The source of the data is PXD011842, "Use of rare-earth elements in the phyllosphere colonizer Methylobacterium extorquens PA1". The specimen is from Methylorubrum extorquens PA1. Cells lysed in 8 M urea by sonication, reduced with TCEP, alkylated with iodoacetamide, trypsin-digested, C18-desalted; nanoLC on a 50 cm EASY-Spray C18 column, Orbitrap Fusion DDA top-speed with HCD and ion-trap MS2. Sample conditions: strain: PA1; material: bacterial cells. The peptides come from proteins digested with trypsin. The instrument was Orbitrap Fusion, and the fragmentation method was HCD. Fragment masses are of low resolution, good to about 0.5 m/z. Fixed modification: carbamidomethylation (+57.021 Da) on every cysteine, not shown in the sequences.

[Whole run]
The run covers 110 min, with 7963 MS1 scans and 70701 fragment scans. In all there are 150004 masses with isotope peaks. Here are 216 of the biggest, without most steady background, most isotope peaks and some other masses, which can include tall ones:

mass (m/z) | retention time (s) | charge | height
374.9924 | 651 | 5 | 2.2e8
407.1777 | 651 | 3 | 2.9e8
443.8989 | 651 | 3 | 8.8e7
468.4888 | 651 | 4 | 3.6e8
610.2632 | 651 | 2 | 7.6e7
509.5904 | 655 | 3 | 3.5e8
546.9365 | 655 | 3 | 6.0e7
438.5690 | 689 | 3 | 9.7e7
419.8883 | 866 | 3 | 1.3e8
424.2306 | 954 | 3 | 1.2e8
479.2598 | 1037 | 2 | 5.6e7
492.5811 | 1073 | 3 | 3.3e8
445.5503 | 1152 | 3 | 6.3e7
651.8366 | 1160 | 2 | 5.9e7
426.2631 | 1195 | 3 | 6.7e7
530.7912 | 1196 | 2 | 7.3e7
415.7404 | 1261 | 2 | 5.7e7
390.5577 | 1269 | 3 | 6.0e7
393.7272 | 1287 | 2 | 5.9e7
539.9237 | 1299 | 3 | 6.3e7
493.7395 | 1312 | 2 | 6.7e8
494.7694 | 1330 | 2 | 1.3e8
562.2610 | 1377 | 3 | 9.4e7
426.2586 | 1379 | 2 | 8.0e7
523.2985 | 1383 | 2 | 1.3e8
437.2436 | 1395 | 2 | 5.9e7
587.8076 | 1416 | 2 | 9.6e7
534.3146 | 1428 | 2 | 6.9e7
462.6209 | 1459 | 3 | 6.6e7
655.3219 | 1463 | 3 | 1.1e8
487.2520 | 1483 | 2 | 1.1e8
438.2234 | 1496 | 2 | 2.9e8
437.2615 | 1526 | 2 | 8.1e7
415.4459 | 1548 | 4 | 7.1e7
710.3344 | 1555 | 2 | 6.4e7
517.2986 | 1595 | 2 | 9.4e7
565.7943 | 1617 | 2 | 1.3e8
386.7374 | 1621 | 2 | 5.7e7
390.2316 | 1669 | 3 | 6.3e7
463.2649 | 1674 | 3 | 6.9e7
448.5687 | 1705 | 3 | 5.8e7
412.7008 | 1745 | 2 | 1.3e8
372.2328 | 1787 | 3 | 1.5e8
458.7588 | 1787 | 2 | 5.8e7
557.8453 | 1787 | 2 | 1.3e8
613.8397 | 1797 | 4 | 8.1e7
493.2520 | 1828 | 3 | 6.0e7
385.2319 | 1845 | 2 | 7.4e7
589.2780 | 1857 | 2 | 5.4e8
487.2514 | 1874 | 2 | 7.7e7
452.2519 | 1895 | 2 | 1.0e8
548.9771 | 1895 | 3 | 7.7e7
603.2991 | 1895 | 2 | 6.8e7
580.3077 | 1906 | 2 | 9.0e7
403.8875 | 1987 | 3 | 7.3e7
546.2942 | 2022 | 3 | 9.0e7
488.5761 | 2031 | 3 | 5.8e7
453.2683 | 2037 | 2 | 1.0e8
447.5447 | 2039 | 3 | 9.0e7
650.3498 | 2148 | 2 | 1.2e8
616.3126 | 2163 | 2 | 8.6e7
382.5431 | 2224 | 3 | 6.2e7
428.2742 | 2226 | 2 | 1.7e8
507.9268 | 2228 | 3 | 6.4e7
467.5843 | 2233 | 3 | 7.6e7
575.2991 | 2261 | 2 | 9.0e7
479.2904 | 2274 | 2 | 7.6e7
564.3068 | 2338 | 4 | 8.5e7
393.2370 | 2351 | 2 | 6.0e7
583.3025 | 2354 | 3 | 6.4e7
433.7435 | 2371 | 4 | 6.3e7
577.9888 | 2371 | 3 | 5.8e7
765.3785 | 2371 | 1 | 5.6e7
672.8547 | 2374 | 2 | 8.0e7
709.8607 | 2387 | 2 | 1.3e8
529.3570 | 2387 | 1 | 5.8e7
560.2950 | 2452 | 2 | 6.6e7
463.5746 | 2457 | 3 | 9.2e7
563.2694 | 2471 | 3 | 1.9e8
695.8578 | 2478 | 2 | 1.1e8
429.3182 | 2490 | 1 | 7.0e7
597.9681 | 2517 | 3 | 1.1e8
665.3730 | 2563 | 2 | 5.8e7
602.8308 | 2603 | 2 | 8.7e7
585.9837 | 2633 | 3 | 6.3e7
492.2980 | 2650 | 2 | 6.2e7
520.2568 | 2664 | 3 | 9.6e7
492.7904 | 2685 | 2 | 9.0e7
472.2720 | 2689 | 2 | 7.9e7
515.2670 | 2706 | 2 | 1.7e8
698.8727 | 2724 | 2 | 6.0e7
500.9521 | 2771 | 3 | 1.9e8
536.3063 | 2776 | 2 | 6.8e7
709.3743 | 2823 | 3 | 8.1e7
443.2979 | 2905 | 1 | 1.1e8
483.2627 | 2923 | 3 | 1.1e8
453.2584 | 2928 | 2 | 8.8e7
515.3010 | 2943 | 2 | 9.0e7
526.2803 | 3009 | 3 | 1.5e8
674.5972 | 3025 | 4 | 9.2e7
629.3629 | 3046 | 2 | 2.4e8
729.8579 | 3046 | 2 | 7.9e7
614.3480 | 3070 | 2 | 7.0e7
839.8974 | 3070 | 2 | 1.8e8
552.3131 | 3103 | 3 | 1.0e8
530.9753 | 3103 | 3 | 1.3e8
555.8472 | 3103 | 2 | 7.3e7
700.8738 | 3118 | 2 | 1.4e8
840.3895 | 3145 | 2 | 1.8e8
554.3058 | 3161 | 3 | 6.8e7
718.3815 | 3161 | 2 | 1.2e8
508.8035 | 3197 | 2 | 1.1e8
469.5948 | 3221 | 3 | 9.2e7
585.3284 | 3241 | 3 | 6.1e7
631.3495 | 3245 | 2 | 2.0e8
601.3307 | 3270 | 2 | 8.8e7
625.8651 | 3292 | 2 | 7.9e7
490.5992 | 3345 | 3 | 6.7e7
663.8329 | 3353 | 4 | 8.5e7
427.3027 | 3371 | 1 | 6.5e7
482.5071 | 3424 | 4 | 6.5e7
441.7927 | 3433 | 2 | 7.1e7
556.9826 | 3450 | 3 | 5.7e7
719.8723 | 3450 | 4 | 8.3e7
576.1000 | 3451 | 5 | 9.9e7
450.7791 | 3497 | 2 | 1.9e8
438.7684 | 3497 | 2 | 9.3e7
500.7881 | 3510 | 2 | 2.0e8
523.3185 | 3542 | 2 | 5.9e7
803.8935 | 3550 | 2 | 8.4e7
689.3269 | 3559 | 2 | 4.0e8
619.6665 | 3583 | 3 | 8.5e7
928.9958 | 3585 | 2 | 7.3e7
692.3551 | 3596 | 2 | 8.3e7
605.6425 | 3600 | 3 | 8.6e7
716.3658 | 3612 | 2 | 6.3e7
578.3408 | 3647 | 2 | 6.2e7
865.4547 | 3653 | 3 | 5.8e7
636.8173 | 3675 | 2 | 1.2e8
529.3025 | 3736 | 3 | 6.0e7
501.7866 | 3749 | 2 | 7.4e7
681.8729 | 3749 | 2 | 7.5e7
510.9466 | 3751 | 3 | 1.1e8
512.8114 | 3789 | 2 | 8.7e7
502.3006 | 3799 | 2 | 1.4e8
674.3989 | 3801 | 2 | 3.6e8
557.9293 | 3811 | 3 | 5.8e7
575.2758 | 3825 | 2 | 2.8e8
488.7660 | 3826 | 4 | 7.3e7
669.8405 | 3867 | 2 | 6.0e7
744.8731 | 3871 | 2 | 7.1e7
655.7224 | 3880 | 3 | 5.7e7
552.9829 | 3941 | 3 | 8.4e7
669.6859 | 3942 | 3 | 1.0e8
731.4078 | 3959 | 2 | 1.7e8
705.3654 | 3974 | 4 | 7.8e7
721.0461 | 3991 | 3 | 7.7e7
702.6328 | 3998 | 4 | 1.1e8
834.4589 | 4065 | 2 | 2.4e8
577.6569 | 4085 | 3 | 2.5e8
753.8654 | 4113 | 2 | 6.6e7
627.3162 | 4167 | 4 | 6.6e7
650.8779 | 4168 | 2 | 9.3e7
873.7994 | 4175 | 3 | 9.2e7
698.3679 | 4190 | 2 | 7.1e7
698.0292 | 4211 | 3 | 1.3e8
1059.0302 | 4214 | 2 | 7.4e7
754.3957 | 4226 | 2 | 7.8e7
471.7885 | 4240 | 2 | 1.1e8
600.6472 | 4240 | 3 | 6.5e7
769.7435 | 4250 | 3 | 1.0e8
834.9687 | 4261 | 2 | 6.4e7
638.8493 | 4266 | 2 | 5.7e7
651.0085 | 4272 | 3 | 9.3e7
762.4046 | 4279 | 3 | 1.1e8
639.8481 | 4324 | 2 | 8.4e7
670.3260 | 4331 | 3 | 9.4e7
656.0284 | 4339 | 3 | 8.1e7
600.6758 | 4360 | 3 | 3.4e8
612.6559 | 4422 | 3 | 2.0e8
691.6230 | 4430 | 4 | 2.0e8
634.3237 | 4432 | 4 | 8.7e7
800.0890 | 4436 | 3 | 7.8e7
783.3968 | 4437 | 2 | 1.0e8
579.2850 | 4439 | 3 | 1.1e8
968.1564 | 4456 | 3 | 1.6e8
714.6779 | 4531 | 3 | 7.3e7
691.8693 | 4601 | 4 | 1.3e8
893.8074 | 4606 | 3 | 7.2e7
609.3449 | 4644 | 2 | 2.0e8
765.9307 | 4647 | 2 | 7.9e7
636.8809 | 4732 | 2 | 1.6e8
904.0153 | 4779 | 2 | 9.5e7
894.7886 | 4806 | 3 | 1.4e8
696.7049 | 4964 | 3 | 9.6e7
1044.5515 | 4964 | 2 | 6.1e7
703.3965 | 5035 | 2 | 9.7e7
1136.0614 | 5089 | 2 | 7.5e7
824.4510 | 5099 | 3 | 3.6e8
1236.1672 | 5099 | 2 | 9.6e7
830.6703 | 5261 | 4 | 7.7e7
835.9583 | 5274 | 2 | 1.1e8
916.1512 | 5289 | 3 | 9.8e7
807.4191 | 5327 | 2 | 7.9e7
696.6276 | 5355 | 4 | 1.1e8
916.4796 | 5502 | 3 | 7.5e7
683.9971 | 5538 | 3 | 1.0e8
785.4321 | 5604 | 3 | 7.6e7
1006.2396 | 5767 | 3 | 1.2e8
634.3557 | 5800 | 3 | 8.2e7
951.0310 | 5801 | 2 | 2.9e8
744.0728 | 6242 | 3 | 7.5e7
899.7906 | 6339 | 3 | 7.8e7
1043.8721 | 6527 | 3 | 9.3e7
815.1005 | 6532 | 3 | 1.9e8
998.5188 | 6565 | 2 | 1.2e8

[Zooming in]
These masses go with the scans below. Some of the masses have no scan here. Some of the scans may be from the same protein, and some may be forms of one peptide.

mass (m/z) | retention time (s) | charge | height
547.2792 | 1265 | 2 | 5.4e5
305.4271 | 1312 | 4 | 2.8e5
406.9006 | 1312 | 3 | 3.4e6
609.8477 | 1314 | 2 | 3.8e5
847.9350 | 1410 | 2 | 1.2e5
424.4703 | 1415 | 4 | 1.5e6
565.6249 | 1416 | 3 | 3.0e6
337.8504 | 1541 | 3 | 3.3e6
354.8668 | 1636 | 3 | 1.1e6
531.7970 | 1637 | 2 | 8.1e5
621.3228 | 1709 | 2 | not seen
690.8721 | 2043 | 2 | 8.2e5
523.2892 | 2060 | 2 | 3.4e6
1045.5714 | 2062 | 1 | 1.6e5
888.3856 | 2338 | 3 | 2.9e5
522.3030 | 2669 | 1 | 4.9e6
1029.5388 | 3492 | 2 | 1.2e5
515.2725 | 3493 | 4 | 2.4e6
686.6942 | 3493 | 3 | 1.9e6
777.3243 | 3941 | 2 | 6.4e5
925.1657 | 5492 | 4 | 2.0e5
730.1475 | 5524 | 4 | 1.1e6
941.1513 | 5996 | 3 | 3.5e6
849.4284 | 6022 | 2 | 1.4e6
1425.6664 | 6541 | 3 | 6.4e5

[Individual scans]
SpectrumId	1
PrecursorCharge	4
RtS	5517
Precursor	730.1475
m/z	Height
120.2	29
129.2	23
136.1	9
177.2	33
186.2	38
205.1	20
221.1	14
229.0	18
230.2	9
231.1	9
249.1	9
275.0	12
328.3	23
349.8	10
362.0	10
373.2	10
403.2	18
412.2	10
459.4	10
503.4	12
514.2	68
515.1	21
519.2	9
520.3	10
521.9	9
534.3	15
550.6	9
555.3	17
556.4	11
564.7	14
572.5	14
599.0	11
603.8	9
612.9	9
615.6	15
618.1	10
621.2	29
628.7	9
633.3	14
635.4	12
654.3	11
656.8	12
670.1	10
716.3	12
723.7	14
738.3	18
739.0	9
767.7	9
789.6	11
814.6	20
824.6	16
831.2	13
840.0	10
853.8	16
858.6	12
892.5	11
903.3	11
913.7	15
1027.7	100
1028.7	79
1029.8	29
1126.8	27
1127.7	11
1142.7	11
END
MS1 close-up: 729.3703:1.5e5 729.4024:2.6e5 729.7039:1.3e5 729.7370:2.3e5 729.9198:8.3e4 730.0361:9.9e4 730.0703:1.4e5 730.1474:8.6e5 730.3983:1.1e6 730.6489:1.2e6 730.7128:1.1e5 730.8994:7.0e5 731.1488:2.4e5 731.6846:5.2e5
Fragment annotation:
ion	m/z
y4	412.2
y10	1126.8
y13++	723.7
b2	205.1
b5	503.4
b8	814.6
b9	913.7
b12++	621.2
y1-H2O	129.2
a2	177.2
a6	572.5
b10++ or y9++	514.2
y9 or b10	1027.7
Imm-F	120.2
Imm-Y	136.1
y10 13C	1127.7
Plausible peptides:
1) GFLGKPTLVNNVMTFTAVPYILEHGAK (confidence 99%)
Source protein: Formate dehydrogenase (KEC54_25360, A0AAX3WHX1, Methylorubrum extorquens)

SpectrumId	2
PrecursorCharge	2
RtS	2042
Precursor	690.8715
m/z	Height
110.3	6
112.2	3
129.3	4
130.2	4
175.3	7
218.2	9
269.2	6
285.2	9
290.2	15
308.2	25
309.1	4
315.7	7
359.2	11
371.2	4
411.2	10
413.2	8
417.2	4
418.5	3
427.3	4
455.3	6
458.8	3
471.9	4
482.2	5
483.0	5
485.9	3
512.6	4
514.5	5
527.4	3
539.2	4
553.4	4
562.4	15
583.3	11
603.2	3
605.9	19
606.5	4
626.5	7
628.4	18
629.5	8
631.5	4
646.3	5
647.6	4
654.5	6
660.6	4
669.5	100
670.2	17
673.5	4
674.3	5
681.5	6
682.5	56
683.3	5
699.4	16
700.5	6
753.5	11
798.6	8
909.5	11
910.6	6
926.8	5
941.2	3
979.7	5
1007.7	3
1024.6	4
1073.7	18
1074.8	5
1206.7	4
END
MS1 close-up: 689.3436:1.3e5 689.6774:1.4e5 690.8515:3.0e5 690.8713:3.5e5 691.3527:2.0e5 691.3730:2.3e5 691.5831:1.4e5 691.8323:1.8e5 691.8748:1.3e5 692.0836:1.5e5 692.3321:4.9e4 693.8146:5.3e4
Fragment annotation:
ion	m/z
y2	218.2
y6	628.4
y7	699.4
y8	798.6
y10	1073.7
y11++	605.9
b3	308.2
b4	455.3
b5	583.3
b7	753.5
y1-H2O	129.3
y1-NH3	130.2
y9-NH3	909.5
b3-H2O	290.2
a4	427.3
a6	654.5
a10	1007.7
a12	1206.7
Imm-H	110.3
y6 13C	629.5
y7 13C	700.5
y9-NH3 13C	910.6
y10 13C	1074.8
Plausible peptides:
1) GLHFQVAPNAQAK (confidence 99%)
Source protein: dTDP-4-dehydrorhamnose 3,5-epimerase (rfbC, A0AAX3WLI8, Methylorubrum extorquens)

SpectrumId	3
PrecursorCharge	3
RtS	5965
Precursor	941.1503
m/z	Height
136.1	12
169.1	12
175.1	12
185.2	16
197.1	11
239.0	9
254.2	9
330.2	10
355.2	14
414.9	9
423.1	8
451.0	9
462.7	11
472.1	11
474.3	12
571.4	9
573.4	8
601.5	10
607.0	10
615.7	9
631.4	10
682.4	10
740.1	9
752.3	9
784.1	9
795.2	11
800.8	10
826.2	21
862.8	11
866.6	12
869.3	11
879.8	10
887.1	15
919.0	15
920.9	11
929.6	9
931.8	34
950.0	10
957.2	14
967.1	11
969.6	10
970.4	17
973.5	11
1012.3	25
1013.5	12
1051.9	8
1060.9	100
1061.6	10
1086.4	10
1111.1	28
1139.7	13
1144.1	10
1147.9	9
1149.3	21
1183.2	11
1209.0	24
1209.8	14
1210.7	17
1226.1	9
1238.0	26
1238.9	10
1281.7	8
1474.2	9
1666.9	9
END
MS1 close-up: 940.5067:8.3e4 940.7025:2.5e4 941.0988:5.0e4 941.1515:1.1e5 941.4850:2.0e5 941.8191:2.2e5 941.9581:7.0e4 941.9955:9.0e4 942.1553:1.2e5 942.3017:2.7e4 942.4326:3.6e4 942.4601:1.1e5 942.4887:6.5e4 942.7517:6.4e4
Fragment annotation:
ion	m/z
y1	175.1
y6	682.4
y9	969.6
y11	1139.7
y12	1210.7
y17++	869.3
y18++	919.0
y20++	1012.3
y21++	1060.9
y22++	1111.1
y24++	1209.0
y25++	1238.0
b2	185.2
b6	601.5
b3-H2O	330.2
b15-H2O++	740.1
b22-H2O++	1061.6
Imm-Y	136.1
Plausible peptides:
1) IAYGPVTPADVEGLLDAGLTEGGEHALR (confidence 90%)
Source protein: Formate dehydrogenase (KEC54_25360, A0AAX3WHX1, Methylorubrum extorquens)

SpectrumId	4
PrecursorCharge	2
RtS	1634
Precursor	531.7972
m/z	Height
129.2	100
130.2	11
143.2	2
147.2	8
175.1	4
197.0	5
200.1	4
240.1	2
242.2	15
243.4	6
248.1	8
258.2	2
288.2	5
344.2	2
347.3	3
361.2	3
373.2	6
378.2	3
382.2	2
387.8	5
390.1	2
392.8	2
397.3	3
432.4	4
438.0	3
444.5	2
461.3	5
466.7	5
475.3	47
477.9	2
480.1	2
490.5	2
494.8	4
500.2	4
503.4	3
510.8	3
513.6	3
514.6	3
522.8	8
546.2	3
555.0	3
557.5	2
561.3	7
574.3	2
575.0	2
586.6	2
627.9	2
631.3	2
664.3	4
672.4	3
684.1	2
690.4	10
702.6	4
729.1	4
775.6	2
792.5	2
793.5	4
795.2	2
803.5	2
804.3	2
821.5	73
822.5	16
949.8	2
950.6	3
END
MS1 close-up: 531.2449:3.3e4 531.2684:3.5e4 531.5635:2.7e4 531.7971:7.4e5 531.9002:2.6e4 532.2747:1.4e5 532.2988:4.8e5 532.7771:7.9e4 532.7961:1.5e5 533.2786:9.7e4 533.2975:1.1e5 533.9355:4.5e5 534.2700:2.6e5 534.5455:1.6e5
Fragment annotation:
ion	m/z
y1	147.2
y2	248.1
y3	361.2
y4	432.4
y5	561.3
y6	690.4
y7	821.5
y8++	475.3
b2	242.2
b3	373.2
b5	631.3
b6	702.6
y1-H2O	129.2
y6-H2O	672.4
y7-H2O	803.5
precursor-H2O++	522.8
y7 13C	822.5
Plausible peptides:
1) LKMEEALTK (confidence 99%)
Source protein: Acyl CoA:acetate/3-ketoacid CoA transferase (KEC54_11815, A0A1P8QV87, Methylorubrum extorquens)

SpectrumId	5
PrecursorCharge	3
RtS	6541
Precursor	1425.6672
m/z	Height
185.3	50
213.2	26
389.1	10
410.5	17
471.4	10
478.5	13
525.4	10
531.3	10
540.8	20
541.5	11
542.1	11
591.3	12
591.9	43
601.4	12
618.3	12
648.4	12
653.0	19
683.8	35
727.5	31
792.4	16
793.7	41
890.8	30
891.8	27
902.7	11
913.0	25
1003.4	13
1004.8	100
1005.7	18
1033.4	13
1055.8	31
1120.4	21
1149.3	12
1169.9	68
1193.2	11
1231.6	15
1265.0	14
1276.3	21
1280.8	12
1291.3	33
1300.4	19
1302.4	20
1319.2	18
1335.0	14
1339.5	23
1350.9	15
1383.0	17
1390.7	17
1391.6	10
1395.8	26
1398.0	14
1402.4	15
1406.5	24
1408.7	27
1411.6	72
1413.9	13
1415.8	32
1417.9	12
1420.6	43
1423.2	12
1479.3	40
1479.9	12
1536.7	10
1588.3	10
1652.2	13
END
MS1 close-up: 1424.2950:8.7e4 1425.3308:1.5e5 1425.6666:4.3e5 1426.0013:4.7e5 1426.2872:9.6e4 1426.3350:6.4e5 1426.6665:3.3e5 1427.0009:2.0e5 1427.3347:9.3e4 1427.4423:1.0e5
Fragment annotation:
ion	m/z
y3	478.5
y6++	410.5
y8++	541.5
y9++	591.9
y10++	648.4
y11++	683.8
y12++	727.5
y18++	1055.8
y25++	1406.5
y28++	1536.7
y30++	1652.2
b2	213.2
b26++	1411.6
a2	185.3
Plausible peptides:
1) LVEDLCEIMTDGSLCAMGGLTPMPVMSAITN[+0.9840]FPEDFRR (confidence 45%)
2) LVEDLCEIMTDGSLCAMGGLTPMPVMSAITNFPEDFRR as its M+1 isotope (confidence 35%)
A deamidated peptide is hard to tell from a heavier isotope of the unmodified one.
Source protein: Formate dehydrogenase (KEC54_25360, A0AAX3WHX1, Methylorubrum extorquens), if the peptide is right

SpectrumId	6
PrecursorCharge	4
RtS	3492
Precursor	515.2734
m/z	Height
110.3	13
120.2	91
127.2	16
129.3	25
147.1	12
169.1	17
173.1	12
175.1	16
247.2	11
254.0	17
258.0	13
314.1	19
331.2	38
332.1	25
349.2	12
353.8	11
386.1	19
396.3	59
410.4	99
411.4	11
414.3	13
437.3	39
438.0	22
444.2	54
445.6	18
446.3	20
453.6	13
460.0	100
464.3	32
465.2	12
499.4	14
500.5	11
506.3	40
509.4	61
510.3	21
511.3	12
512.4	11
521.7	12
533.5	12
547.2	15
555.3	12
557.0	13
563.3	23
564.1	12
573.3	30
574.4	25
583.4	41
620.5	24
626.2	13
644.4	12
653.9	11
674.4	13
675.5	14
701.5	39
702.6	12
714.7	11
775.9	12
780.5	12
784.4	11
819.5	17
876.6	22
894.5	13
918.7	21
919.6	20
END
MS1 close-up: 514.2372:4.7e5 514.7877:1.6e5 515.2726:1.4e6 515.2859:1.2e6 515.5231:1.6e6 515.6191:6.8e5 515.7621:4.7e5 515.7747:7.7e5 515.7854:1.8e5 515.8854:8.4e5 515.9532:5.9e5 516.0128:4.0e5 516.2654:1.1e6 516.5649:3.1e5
Fragment annotation:
ion	m/z
y1	147.1
y3	349.2
y4	464.3
y5	563.3
y8	894.5
y11++	620.5
b8++	353.8
b9	819.5
b9++	410.4
b10	918.7
b10++	460.0
b11++	509.4
y3-H2O	331.2
b5-H2O	437.3
Imm-H	110.3
Imm-F	120.2
y4 13C	465.2
Plausible peptides:
1) KGLVGHGGIVVFDDTVDMAK (confidence 99%)
Source protein: Formate dehydrogenase (KEC54_25360, A0AAX3WHX1, Methylorubrum extorquens)

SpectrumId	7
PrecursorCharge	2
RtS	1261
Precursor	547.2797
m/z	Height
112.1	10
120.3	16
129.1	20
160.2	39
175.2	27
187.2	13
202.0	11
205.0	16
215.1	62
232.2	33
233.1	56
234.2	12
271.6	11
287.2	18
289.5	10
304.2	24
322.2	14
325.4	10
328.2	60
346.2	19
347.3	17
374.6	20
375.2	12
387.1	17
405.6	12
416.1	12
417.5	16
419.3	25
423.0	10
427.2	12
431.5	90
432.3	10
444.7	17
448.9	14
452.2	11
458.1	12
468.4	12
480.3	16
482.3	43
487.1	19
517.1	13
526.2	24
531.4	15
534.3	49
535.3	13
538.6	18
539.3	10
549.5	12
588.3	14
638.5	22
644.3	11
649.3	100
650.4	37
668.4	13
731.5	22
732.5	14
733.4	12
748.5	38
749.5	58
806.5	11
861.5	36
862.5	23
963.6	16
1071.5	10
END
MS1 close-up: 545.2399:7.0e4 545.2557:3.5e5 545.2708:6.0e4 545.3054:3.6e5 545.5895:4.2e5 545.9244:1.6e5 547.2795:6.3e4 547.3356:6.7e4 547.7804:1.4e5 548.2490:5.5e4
Fragment annotation:
ion	m/z
y4	534.3
y5	649.3
y5++	325.4
y6	748.5
y7	861.5
y7++	431.5
b2	233.1
b3	346.2
y1-H2O	129.1
b2-H2O	215.1
b3-H2O	328.2
b4-H2O	427.2
y4 13C	535.3
y5 13C	650.4
y7 13C	862.5
Plausible peptides:
1) MTIVDACRK (confidence 95%)
Source protein: Acyl CoA:acetate/3-ketoacid CoA transferase (KEC54_11815, A0A1P8QV87, Methylorubrum extorquens)

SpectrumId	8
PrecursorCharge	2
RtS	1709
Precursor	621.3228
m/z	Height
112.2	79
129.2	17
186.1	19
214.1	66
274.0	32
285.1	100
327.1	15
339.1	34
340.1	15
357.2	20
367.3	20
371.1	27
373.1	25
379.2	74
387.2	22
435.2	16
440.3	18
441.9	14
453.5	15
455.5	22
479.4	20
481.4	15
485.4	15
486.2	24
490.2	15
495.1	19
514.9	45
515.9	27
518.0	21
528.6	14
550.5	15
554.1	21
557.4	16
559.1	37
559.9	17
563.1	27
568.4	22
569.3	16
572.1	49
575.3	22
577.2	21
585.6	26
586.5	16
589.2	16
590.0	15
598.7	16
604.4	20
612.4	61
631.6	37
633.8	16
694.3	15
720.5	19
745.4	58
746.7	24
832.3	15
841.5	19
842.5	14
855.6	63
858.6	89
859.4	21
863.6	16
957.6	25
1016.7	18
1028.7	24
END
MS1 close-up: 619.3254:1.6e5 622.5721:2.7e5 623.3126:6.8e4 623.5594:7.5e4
Fragment annotation:
ion	m/z
y3	379.2
y5	631.6
y6	745.4
y7	858.6
y8	957.6
y9	1028.7
y9++	514.9
y10++	572.1
b2	214.1
b3	285.1
b8	863.6
y7-NH3	841.5
b4-NH3	367.3
a2	186.1
b5-H2O or y8++	479.4
precursor-H2O++	612.4
y7 13C	859.4
Plausible peptides:
1) VNAVINHDGFR (confidence 99%)
Source protein: Acyl CoA:acetate/3-ketoacid CoA transferase (KEC54_11815, A0A1P8QV87, Methylorubrum extorquens)

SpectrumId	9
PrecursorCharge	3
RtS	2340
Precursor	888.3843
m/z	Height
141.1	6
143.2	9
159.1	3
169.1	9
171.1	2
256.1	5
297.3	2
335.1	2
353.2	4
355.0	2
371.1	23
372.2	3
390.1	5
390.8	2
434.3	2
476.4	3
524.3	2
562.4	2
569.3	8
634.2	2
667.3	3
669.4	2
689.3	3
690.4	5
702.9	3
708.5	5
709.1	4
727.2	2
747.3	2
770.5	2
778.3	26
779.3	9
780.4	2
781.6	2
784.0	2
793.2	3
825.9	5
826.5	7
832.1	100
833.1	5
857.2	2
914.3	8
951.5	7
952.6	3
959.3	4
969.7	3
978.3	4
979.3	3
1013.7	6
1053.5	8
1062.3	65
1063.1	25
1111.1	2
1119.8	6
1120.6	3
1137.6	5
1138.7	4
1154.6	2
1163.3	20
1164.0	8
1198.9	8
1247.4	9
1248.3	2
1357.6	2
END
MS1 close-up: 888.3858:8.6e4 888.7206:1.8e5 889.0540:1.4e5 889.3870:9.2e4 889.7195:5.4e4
Fragment annotation:
ion	m/z
y2	335.1
y3	434.3
y4	562.4
y9	1137.6
y9++	569.3
y17++	1013.7
y18++	1062.3
y19++	1119.8
y20++	1163.3
y22++	1247.4
y22+++	832.1
b2	171.1
b14-H2O++	690.4
a2	143.2
Imm-W	159.1
y9 13C	1138.7
Plausible peptides:
1) AVPASDPAQNQSCAEWGDGCKVCR (confidence 99%)
Source protein: a variant or close relative of Uncharacterized protein (TK0001_5150, A0A2N9AWN6, Methylorubrum extorquens)

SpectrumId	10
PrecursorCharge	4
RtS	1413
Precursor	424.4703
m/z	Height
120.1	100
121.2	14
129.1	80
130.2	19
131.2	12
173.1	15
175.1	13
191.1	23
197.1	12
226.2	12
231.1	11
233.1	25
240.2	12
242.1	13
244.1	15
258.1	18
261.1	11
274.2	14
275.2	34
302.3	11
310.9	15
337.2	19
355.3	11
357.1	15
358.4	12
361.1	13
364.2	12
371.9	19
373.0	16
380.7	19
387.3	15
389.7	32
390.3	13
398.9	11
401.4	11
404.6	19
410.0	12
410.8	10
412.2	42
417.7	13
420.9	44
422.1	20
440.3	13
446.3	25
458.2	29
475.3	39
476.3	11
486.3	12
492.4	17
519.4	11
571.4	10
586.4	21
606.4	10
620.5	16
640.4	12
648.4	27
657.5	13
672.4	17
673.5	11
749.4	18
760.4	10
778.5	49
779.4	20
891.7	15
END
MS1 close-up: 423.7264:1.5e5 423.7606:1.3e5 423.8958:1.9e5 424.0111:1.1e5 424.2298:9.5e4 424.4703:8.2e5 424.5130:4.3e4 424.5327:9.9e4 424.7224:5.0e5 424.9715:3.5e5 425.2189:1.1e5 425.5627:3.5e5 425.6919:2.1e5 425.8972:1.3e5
Fragment annotation:
ion	m/z
y2	275.2
y7	778.5
y7++	389.7
y8++	446.3
b2	258.1
b4	458.2
y1-H2O	129.1
Imm-F	120.1
y7 13C	779.4
Plausible peptides:
1) KEEAQAFLGTTEDKK (confidence 99%)
Source protein: Acyl CoA:acetate/3-ketoacid CoA transferase (KEC54_11815, A0A1P8QV87, Methylorubrum extorquens)

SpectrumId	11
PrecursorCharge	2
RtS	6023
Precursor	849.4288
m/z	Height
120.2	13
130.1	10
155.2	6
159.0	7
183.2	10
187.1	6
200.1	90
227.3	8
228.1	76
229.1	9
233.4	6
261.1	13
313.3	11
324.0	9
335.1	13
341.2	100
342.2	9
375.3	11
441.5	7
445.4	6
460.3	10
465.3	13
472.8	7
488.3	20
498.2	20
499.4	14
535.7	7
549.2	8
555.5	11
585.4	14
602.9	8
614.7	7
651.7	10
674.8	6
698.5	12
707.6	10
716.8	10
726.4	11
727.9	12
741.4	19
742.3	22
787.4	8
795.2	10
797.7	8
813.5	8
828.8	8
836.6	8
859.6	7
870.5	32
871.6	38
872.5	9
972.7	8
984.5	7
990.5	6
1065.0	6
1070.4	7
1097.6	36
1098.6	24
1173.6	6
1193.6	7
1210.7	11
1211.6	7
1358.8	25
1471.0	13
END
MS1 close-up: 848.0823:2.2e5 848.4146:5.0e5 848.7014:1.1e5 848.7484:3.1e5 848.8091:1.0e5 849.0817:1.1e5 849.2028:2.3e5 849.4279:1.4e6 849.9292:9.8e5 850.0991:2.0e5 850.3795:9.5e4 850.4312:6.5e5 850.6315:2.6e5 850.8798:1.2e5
Fragment annotation:
ion	m/z
y2	335.1
y3	498.2
y5	741.4
y6	870.5
y8	1097.6
y8++	549.2
y9	1210.7
b2	228.1
b3	341.2
b4	488.3
y9-NH3	1193.6
b6-NH3	698.5
a2	200.1
a3	313.3
a4	460.3
Imm-F	120.2
Imm-W	159.0
y8 13C	1098.6
y9 13C	1211.6
Plausible peptides:
1) NILFINLEGWYCR (confidence 99%)
Source protein: Acyl CoA:acetate/3-ketoacid CoA transferase (KEC54_11815, A0A1P8QV87, Methylorubrum extorquens)

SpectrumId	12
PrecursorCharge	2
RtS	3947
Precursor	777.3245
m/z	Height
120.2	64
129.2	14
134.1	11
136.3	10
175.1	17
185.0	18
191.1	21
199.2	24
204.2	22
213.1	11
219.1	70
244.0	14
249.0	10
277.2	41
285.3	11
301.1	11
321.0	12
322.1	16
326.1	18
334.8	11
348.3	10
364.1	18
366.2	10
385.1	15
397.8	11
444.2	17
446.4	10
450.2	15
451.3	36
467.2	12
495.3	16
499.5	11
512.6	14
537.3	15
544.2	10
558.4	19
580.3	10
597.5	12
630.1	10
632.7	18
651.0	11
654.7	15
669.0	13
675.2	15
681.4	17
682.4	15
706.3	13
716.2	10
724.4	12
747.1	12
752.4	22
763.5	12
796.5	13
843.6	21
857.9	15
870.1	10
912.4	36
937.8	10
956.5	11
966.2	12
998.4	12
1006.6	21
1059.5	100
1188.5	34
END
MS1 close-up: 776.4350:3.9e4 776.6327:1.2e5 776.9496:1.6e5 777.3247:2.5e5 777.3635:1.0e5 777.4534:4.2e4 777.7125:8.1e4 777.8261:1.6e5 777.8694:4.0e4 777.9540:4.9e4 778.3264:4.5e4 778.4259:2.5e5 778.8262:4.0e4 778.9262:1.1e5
Fragment annotation:
ion	m/z
y2	204.2
y3	364.1
y4	451.3
y5	580.3
y6	681.4
y7	752.4
y8	912.4
y9	1059.5
y10	1188.5
b2	219.1
b3	366.2
b4	495.3
y1-H2O	129.2
b3-H2O	348.3
b8-H2O	956.5
a2	191.1
Plausible peptides:
1) FAFEFCATESCGK (confidence 99%)
Source protein: Formate dehydrogenase (KEC54_25360, A0AAX3WHX1, Methylorubrum extorquens)

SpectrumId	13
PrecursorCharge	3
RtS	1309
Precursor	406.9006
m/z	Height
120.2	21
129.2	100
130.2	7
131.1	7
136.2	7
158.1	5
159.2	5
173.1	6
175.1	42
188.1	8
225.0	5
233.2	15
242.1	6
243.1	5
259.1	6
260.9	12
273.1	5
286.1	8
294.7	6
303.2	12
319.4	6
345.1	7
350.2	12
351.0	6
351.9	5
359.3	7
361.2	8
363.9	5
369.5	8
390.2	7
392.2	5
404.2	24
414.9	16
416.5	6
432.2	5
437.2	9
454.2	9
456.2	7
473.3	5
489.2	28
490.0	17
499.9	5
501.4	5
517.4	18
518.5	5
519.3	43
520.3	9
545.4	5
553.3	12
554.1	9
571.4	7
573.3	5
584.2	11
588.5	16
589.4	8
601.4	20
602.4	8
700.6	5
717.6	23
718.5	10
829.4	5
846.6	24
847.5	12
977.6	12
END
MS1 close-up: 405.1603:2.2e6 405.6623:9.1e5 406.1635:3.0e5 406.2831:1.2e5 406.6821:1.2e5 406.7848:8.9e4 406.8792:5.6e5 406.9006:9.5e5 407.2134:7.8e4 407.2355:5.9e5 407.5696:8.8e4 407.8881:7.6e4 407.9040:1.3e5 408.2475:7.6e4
Relative to scan 4, this peptide measures about 156.10 Da heavier. Recurring here: that scan's b2. Moved by the same mass: scan 4's y1 to 303.2 (y2 here), y2 to 404.2 (y3 here), y3 to 517.4 (y4 here), y4 to 588.5 (y5 here), y5 to 717.6 (y6 here).
Fragment annotation:
ion	m/z
y1	175.1
y2	303.2
y3	404.2
y4	517.4
y5	588.5
y5++	294.7
y6	717.6
y6++	359.3
y7	846.6
y8	977.6
y8++	489.2
y9++	553.3
b2	242.1
y1-NH3	158.1
y7-H2O++	414.9
y4 13C	518.5
y5 13C	589.4
y6 13C	718.5
y7 13C	847.5
Plausible peptides:
1) LKMEEALTKR (confidence 99%)
Source protein: Acyl CoA:acetate/3-ketoacid CoA transferase (KEC54_11815, A0A1P8QV87, Methylorubrum extorquens)

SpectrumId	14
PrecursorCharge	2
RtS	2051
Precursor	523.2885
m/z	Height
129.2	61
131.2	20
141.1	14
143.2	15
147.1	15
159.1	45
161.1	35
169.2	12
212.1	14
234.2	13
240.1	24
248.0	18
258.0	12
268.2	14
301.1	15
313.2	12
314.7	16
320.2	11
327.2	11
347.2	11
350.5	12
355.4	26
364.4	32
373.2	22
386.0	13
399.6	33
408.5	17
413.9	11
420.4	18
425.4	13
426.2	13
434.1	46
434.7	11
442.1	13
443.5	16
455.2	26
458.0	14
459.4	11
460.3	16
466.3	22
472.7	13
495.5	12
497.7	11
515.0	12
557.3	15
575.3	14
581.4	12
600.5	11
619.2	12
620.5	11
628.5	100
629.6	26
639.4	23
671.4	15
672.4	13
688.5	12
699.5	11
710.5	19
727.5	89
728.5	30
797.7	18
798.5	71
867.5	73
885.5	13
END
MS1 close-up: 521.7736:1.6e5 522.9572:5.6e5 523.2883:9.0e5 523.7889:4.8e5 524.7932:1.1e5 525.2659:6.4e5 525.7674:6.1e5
Fragment annotation:
ion	m/z
y2	161.1
y3	248.0
b3	373.2
b4	460.3
b5	557.3
b6	628.5
b7	727.5
b7++	364.4
b8	798.5
b9	885.5
y2-H2O	143.2
b7-NH3	710.5
b9-H2O	867.5
b6 13C	629.6
b7 13C	728.5
Plausible peptides:
1) KMISPAVASAA (confidence 99%)
Source protein: Acyl CoA:acetate/3-ketoacid CoA transferase (KEC54_11815, A0A1P8QV87, Methylorubrum extorquens)

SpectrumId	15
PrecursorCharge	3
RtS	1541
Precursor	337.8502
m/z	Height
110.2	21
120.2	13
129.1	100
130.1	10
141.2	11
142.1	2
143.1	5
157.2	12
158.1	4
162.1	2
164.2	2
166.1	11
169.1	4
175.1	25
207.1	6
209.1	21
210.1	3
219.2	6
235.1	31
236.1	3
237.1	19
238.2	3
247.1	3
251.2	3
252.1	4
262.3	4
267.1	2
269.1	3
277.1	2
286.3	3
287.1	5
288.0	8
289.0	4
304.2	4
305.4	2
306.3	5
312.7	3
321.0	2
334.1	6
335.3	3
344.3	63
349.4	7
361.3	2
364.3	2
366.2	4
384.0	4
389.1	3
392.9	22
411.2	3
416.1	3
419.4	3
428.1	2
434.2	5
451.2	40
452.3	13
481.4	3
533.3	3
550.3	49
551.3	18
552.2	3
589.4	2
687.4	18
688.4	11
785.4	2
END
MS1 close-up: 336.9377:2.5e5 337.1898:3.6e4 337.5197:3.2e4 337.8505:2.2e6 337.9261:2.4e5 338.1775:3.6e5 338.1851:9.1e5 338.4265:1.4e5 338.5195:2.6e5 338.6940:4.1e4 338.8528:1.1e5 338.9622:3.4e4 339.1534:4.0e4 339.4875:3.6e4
Fragment annotation:
ion	m/z
y1	175.1
y2	304.2
y3	451.2
y4	550.3
y5	687.4
y5++	344.3
y6++	392.9
b2	157.2
y2-NH3	287.1
a2	129.1
Imm-H	110.2
Imm-F	120.2
y3 13C	452.3
y4 13C	551.3
Plausible peptides:
1) GVAPHVFER (confidence 99%)
Source protein: Acyl CoA:acetate/3-ketoacid CoA transferase (KEC54_11815, A0A1P8QV87, Methylorubrum extorquens)

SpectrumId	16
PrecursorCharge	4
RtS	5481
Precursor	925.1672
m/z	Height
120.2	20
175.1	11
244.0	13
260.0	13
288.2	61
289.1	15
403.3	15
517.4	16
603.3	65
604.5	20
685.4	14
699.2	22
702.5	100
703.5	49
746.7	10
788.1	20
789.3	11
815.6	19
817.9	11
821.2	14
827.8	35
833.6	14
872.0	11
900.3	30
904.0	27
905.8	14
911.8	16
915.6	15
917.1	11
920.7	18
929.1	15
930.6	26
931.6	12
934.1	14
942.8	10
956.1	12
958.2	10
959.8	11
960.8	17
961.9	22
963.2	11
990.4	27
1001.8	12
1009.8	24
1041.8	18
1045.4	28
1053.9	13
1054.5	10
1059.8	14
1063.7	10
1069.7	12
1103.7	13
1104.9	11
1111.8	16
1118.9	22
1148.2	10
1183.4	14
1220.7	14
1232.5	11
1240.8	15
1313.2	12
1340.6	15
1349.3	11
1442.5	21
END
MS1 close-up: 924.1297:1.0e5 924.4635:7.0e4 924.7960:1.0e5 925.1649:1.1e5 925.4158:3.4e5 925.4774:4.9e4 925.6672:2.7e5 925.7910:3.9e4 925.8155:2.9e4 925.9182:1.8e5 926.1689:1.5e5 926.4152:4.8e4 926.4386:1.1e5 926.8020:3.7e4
Fragment annotation:
ion	m/z
y1	175.1
y2	288.2
y3	403.3
y5	603.3
y6	702.5
y7	815.6
y8	930.6
y9	1001.8
b2	260.0
b13++	788.1
b17++	1009.8
b18++	1045.4
b19++	1118.9
b20++	1183.4
b20+++	789.3
b21++	1240.8
b21+++	827.8
b23++	1349.3
b25++	1442.5
y6-NH3	685.4
Imm-F	120.2
y6 13C	703.5
y8 13C	931.6
Plausible peptides:
1) VCDTLDEIGDRYHEAQDAFEDCGADIVSIDLR (confidence 99%)
Source protein: Lysozyme inhibitor LprI N-terminal domain-containing protein (BK022_18735, A0A1S1P1E2, Methylorubrum extorquens)

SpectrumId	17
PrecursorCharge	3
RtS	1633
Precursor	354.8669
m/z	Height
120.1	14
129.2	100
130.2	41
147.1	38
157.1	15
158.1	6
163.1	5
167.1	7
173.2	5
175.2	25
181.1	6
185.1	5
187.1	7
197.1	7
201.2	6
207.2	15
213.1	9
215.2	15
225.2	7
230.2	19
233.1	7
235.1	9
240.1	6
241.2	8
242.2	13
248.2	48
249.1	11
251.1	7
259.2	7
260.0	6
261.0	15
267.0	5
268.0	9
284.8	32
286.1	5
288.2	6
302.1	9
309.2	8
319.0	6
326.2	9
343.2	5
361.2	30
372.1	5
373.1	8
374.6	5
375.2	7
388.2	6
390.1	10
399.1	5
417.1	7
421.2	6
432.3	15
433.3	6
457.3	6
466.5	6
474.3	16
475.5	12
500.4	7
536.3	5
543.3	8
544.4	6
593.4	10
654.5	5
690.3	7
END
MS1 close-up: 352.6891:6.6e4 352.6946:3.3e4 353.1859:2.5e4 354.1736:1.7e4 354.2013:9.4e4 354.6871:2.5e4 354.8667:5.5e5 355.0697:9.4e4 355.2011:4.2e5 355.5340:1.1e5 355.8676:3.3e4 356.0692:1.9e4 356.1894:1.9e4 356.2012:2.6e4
Same neutral mass as scan 4, at another charge and at about the same time. Recurring here: that scan's b2, y1, y2, y3, y4 and y6.
Fragment annotation:
ion	m/z
y1	147.1
y2	248.2
y3	361.2
y4	432.3
y6	690.3
b2	242.2
y1-H2O	129.2
y2-H2O	230.2
b2-NH3	225.2
Plausible peptides:
1) LKMEEALTK (confidence 99%)
Source protein: Acyl CoA:acetate/3-ketoacid CoA transferase (KEC54_11815, A0A1P8QV87, Methylorubrum extorquens)

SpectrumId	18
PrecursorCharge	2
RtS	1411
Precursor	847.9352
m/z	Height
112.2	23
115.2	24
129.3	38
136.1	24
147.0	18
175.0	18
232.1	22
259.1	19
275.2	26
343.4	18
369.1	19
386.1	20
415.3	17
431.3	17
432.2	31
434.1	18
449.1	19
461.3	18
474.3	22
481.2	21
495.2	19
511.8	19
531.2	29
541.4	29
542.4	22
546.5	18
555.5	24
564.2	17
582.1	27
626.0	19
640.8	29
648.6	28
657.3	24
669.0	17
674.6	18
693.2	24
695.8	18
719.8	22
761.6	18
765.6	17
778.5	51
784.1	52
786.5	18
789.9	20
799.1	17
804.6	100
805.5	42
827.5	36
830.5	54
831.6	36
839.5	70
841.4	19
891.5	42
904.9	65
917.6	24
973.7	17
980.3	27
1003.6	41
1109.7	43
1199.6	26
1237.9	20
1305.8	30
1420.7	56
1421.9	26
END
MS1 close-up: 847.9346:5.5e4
Fragment annotation:
ion	m/z
y1	147.0
y2	275.2
y7	778.5
y8	891.5
y10	1109.7
y10++	555.5
y11	1237.9
y13++	719.8
y14++	784.1
b6	657.3
b7	804.6
b8	917.6
b12	1305.8
b13	1420.7
y1-H2O	129.3
b3-H2O	369.1
b7-H2O	786.5
b7 13C	805.5
b13 13C	1421.9
Plausible peptides:
1) KEEAQAFLGTTEDKK (confidence 99%)
Source protein: Acyl CoA:acetate/3-ketoacid CoA transferase (KEC54_11815, A0A1P8QV87, Methylorubrum extorquens)

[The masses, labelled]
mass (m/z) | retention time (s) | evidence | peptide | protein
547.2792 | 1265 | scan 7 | MTIVDACRK | Acyl CoA:acetate/3-ketoacid CoA transferase (A0A1P8QV87)
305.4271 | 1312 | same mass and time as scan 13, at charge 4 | LKMEEALTKR | Acyl CoA:acetate/3-ketoacid CoA transferase (A0A1P8QV87)
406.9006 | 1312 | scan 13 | LKMEEALTKR | Acyl CoA:acetate/3-ketoacid CoA transferase (A0A1P8QV87)
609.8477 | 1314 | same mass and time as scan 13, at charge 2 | LKMEEALTKR | Acyl CoA:acetate/3-ketoacid CoA transferase (A0A1P8QV87)
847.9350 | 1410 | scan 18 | KEEAQAFLGTTEDKK | Acyl CoA:acetate/3-ketoacid CoA transferase (A0A1P8QV87)
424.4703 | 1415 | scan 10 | KEEAQAFLGTTEDKK | Acyl CoA:acetate/3-ketoacid CoA transferase (A0A1P8QV87)
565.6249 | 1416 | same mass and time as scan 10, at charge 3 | KEEAQAFLGTTEDKK | Acyl CoA:acetate/3-ketoacid CoA transferase (A0A1P8QV87)
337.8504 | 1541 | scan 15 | GVAPHVFER | Acyl CoA:acetate/3-ketoacid CoA transferase (A0A1P8QV87)
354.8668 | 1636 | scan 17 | LKMEEALTK | Acyl CoA:acetate/3-ketoacid CoA transferase (A0A1P8QV87)
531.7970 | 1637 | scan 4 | LKMEEALTK | Acyl CoA:acetate/3-ketoacid CoA transferase (A0A1P8QV87)
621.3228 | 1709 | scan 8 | VNAVINHDGFR | Acyl CoA:acetate/3-ketoacid CoA transferase (A0A1P8QV87)
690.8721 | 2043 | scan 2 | GLHFQVAPNAQAK | rfbC
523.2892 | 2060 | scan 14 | KMISPAVASAA | Acyl CoA:acetate/3-ketoacid CoA transferase (A0A1P8QV87)
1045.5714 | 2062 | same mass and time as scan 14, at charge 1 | KMISPAVASAA | Acyl CoA:acetate/3-ketoacid CoA transferase (A0A1P8QV87)
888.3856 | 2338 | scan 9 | AVPASDPAQNQSCAEWGDGCKVCR | a variant or close relative of Uncharacterized protein (A0A2N9AWN6)
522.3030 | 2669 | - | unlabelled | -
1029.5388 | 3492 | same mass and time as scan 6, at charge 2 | KGLVGHGGIVVFDDTVDMAK | Formate dehydrogenase (A0AAX3WHX1)
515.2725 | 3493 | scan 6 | KGLVGHGGIVVFDDTVDMAK | Formate dehydrogenase (A0AAX3WHX1)
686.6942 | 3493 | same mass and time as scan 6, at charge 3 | KGLVGHGGIVVFDDTVDMAK | Formate dehydrogenase (A0AAX3WHX1)
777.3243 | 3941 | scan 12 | FAFEFCATESCGK | Formate dehydrogenase (A0AAX3WHX1)
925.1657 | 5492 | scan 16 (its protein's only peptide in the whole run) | VCDTLDEIGDRYHEAQDAFEDCGADIVSIDLR | Lysozyme inhibitor LprI N-terminal domain-containing protein (A0A1S1P1E2) (rests on one peptide)
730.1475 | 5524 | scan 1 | GFLGKPTLVNNVMTFTAVPYILEHGAK | Formate dehydrogenase (A0AAX3WHX1)
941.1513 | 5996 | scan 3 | IAYGPVTPADVEGLLDAGLTEGGEHALR | Formate dehydrogenase (A0AAX3WHX1)
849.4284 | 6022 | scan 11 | NILFINLEGWYCR | Acyl CoA:acetate/3-ketoacid CoA transferase (A0A1P8QV87)
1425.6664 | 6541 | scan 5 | LVEDLCEIMTDGSLCAMGGLTPMPVMSAITN[+0.9840]FPEDFRR (only a guess) | Formate dehydrogenase (A0AAX3WHX1), if the peptide is right

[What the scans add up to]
- Scans 1, 3, 6 and 12: 4 peptides of Formate dehydrogenase (KEC54_25360, A0AAX3WHX1, Methylorubrum extorquens). These scans cover residues 62-89, 298-324, 408-427 and 431-443 of its 519 residues. Scan 5 may belong here too.
- Scans 4, 7, 8, 10, 11, 13, 14, 15, 17 and 18: 8 peptides of Acyl CoA:acetate/3-ketoacid CoA transferase (KEC54_11815, A0A1P8QV87, Methylorubrum extorquens). These scans cover residues 534-546, 556-564, 569-579, 614-647 and 650-660 of its 660 residues.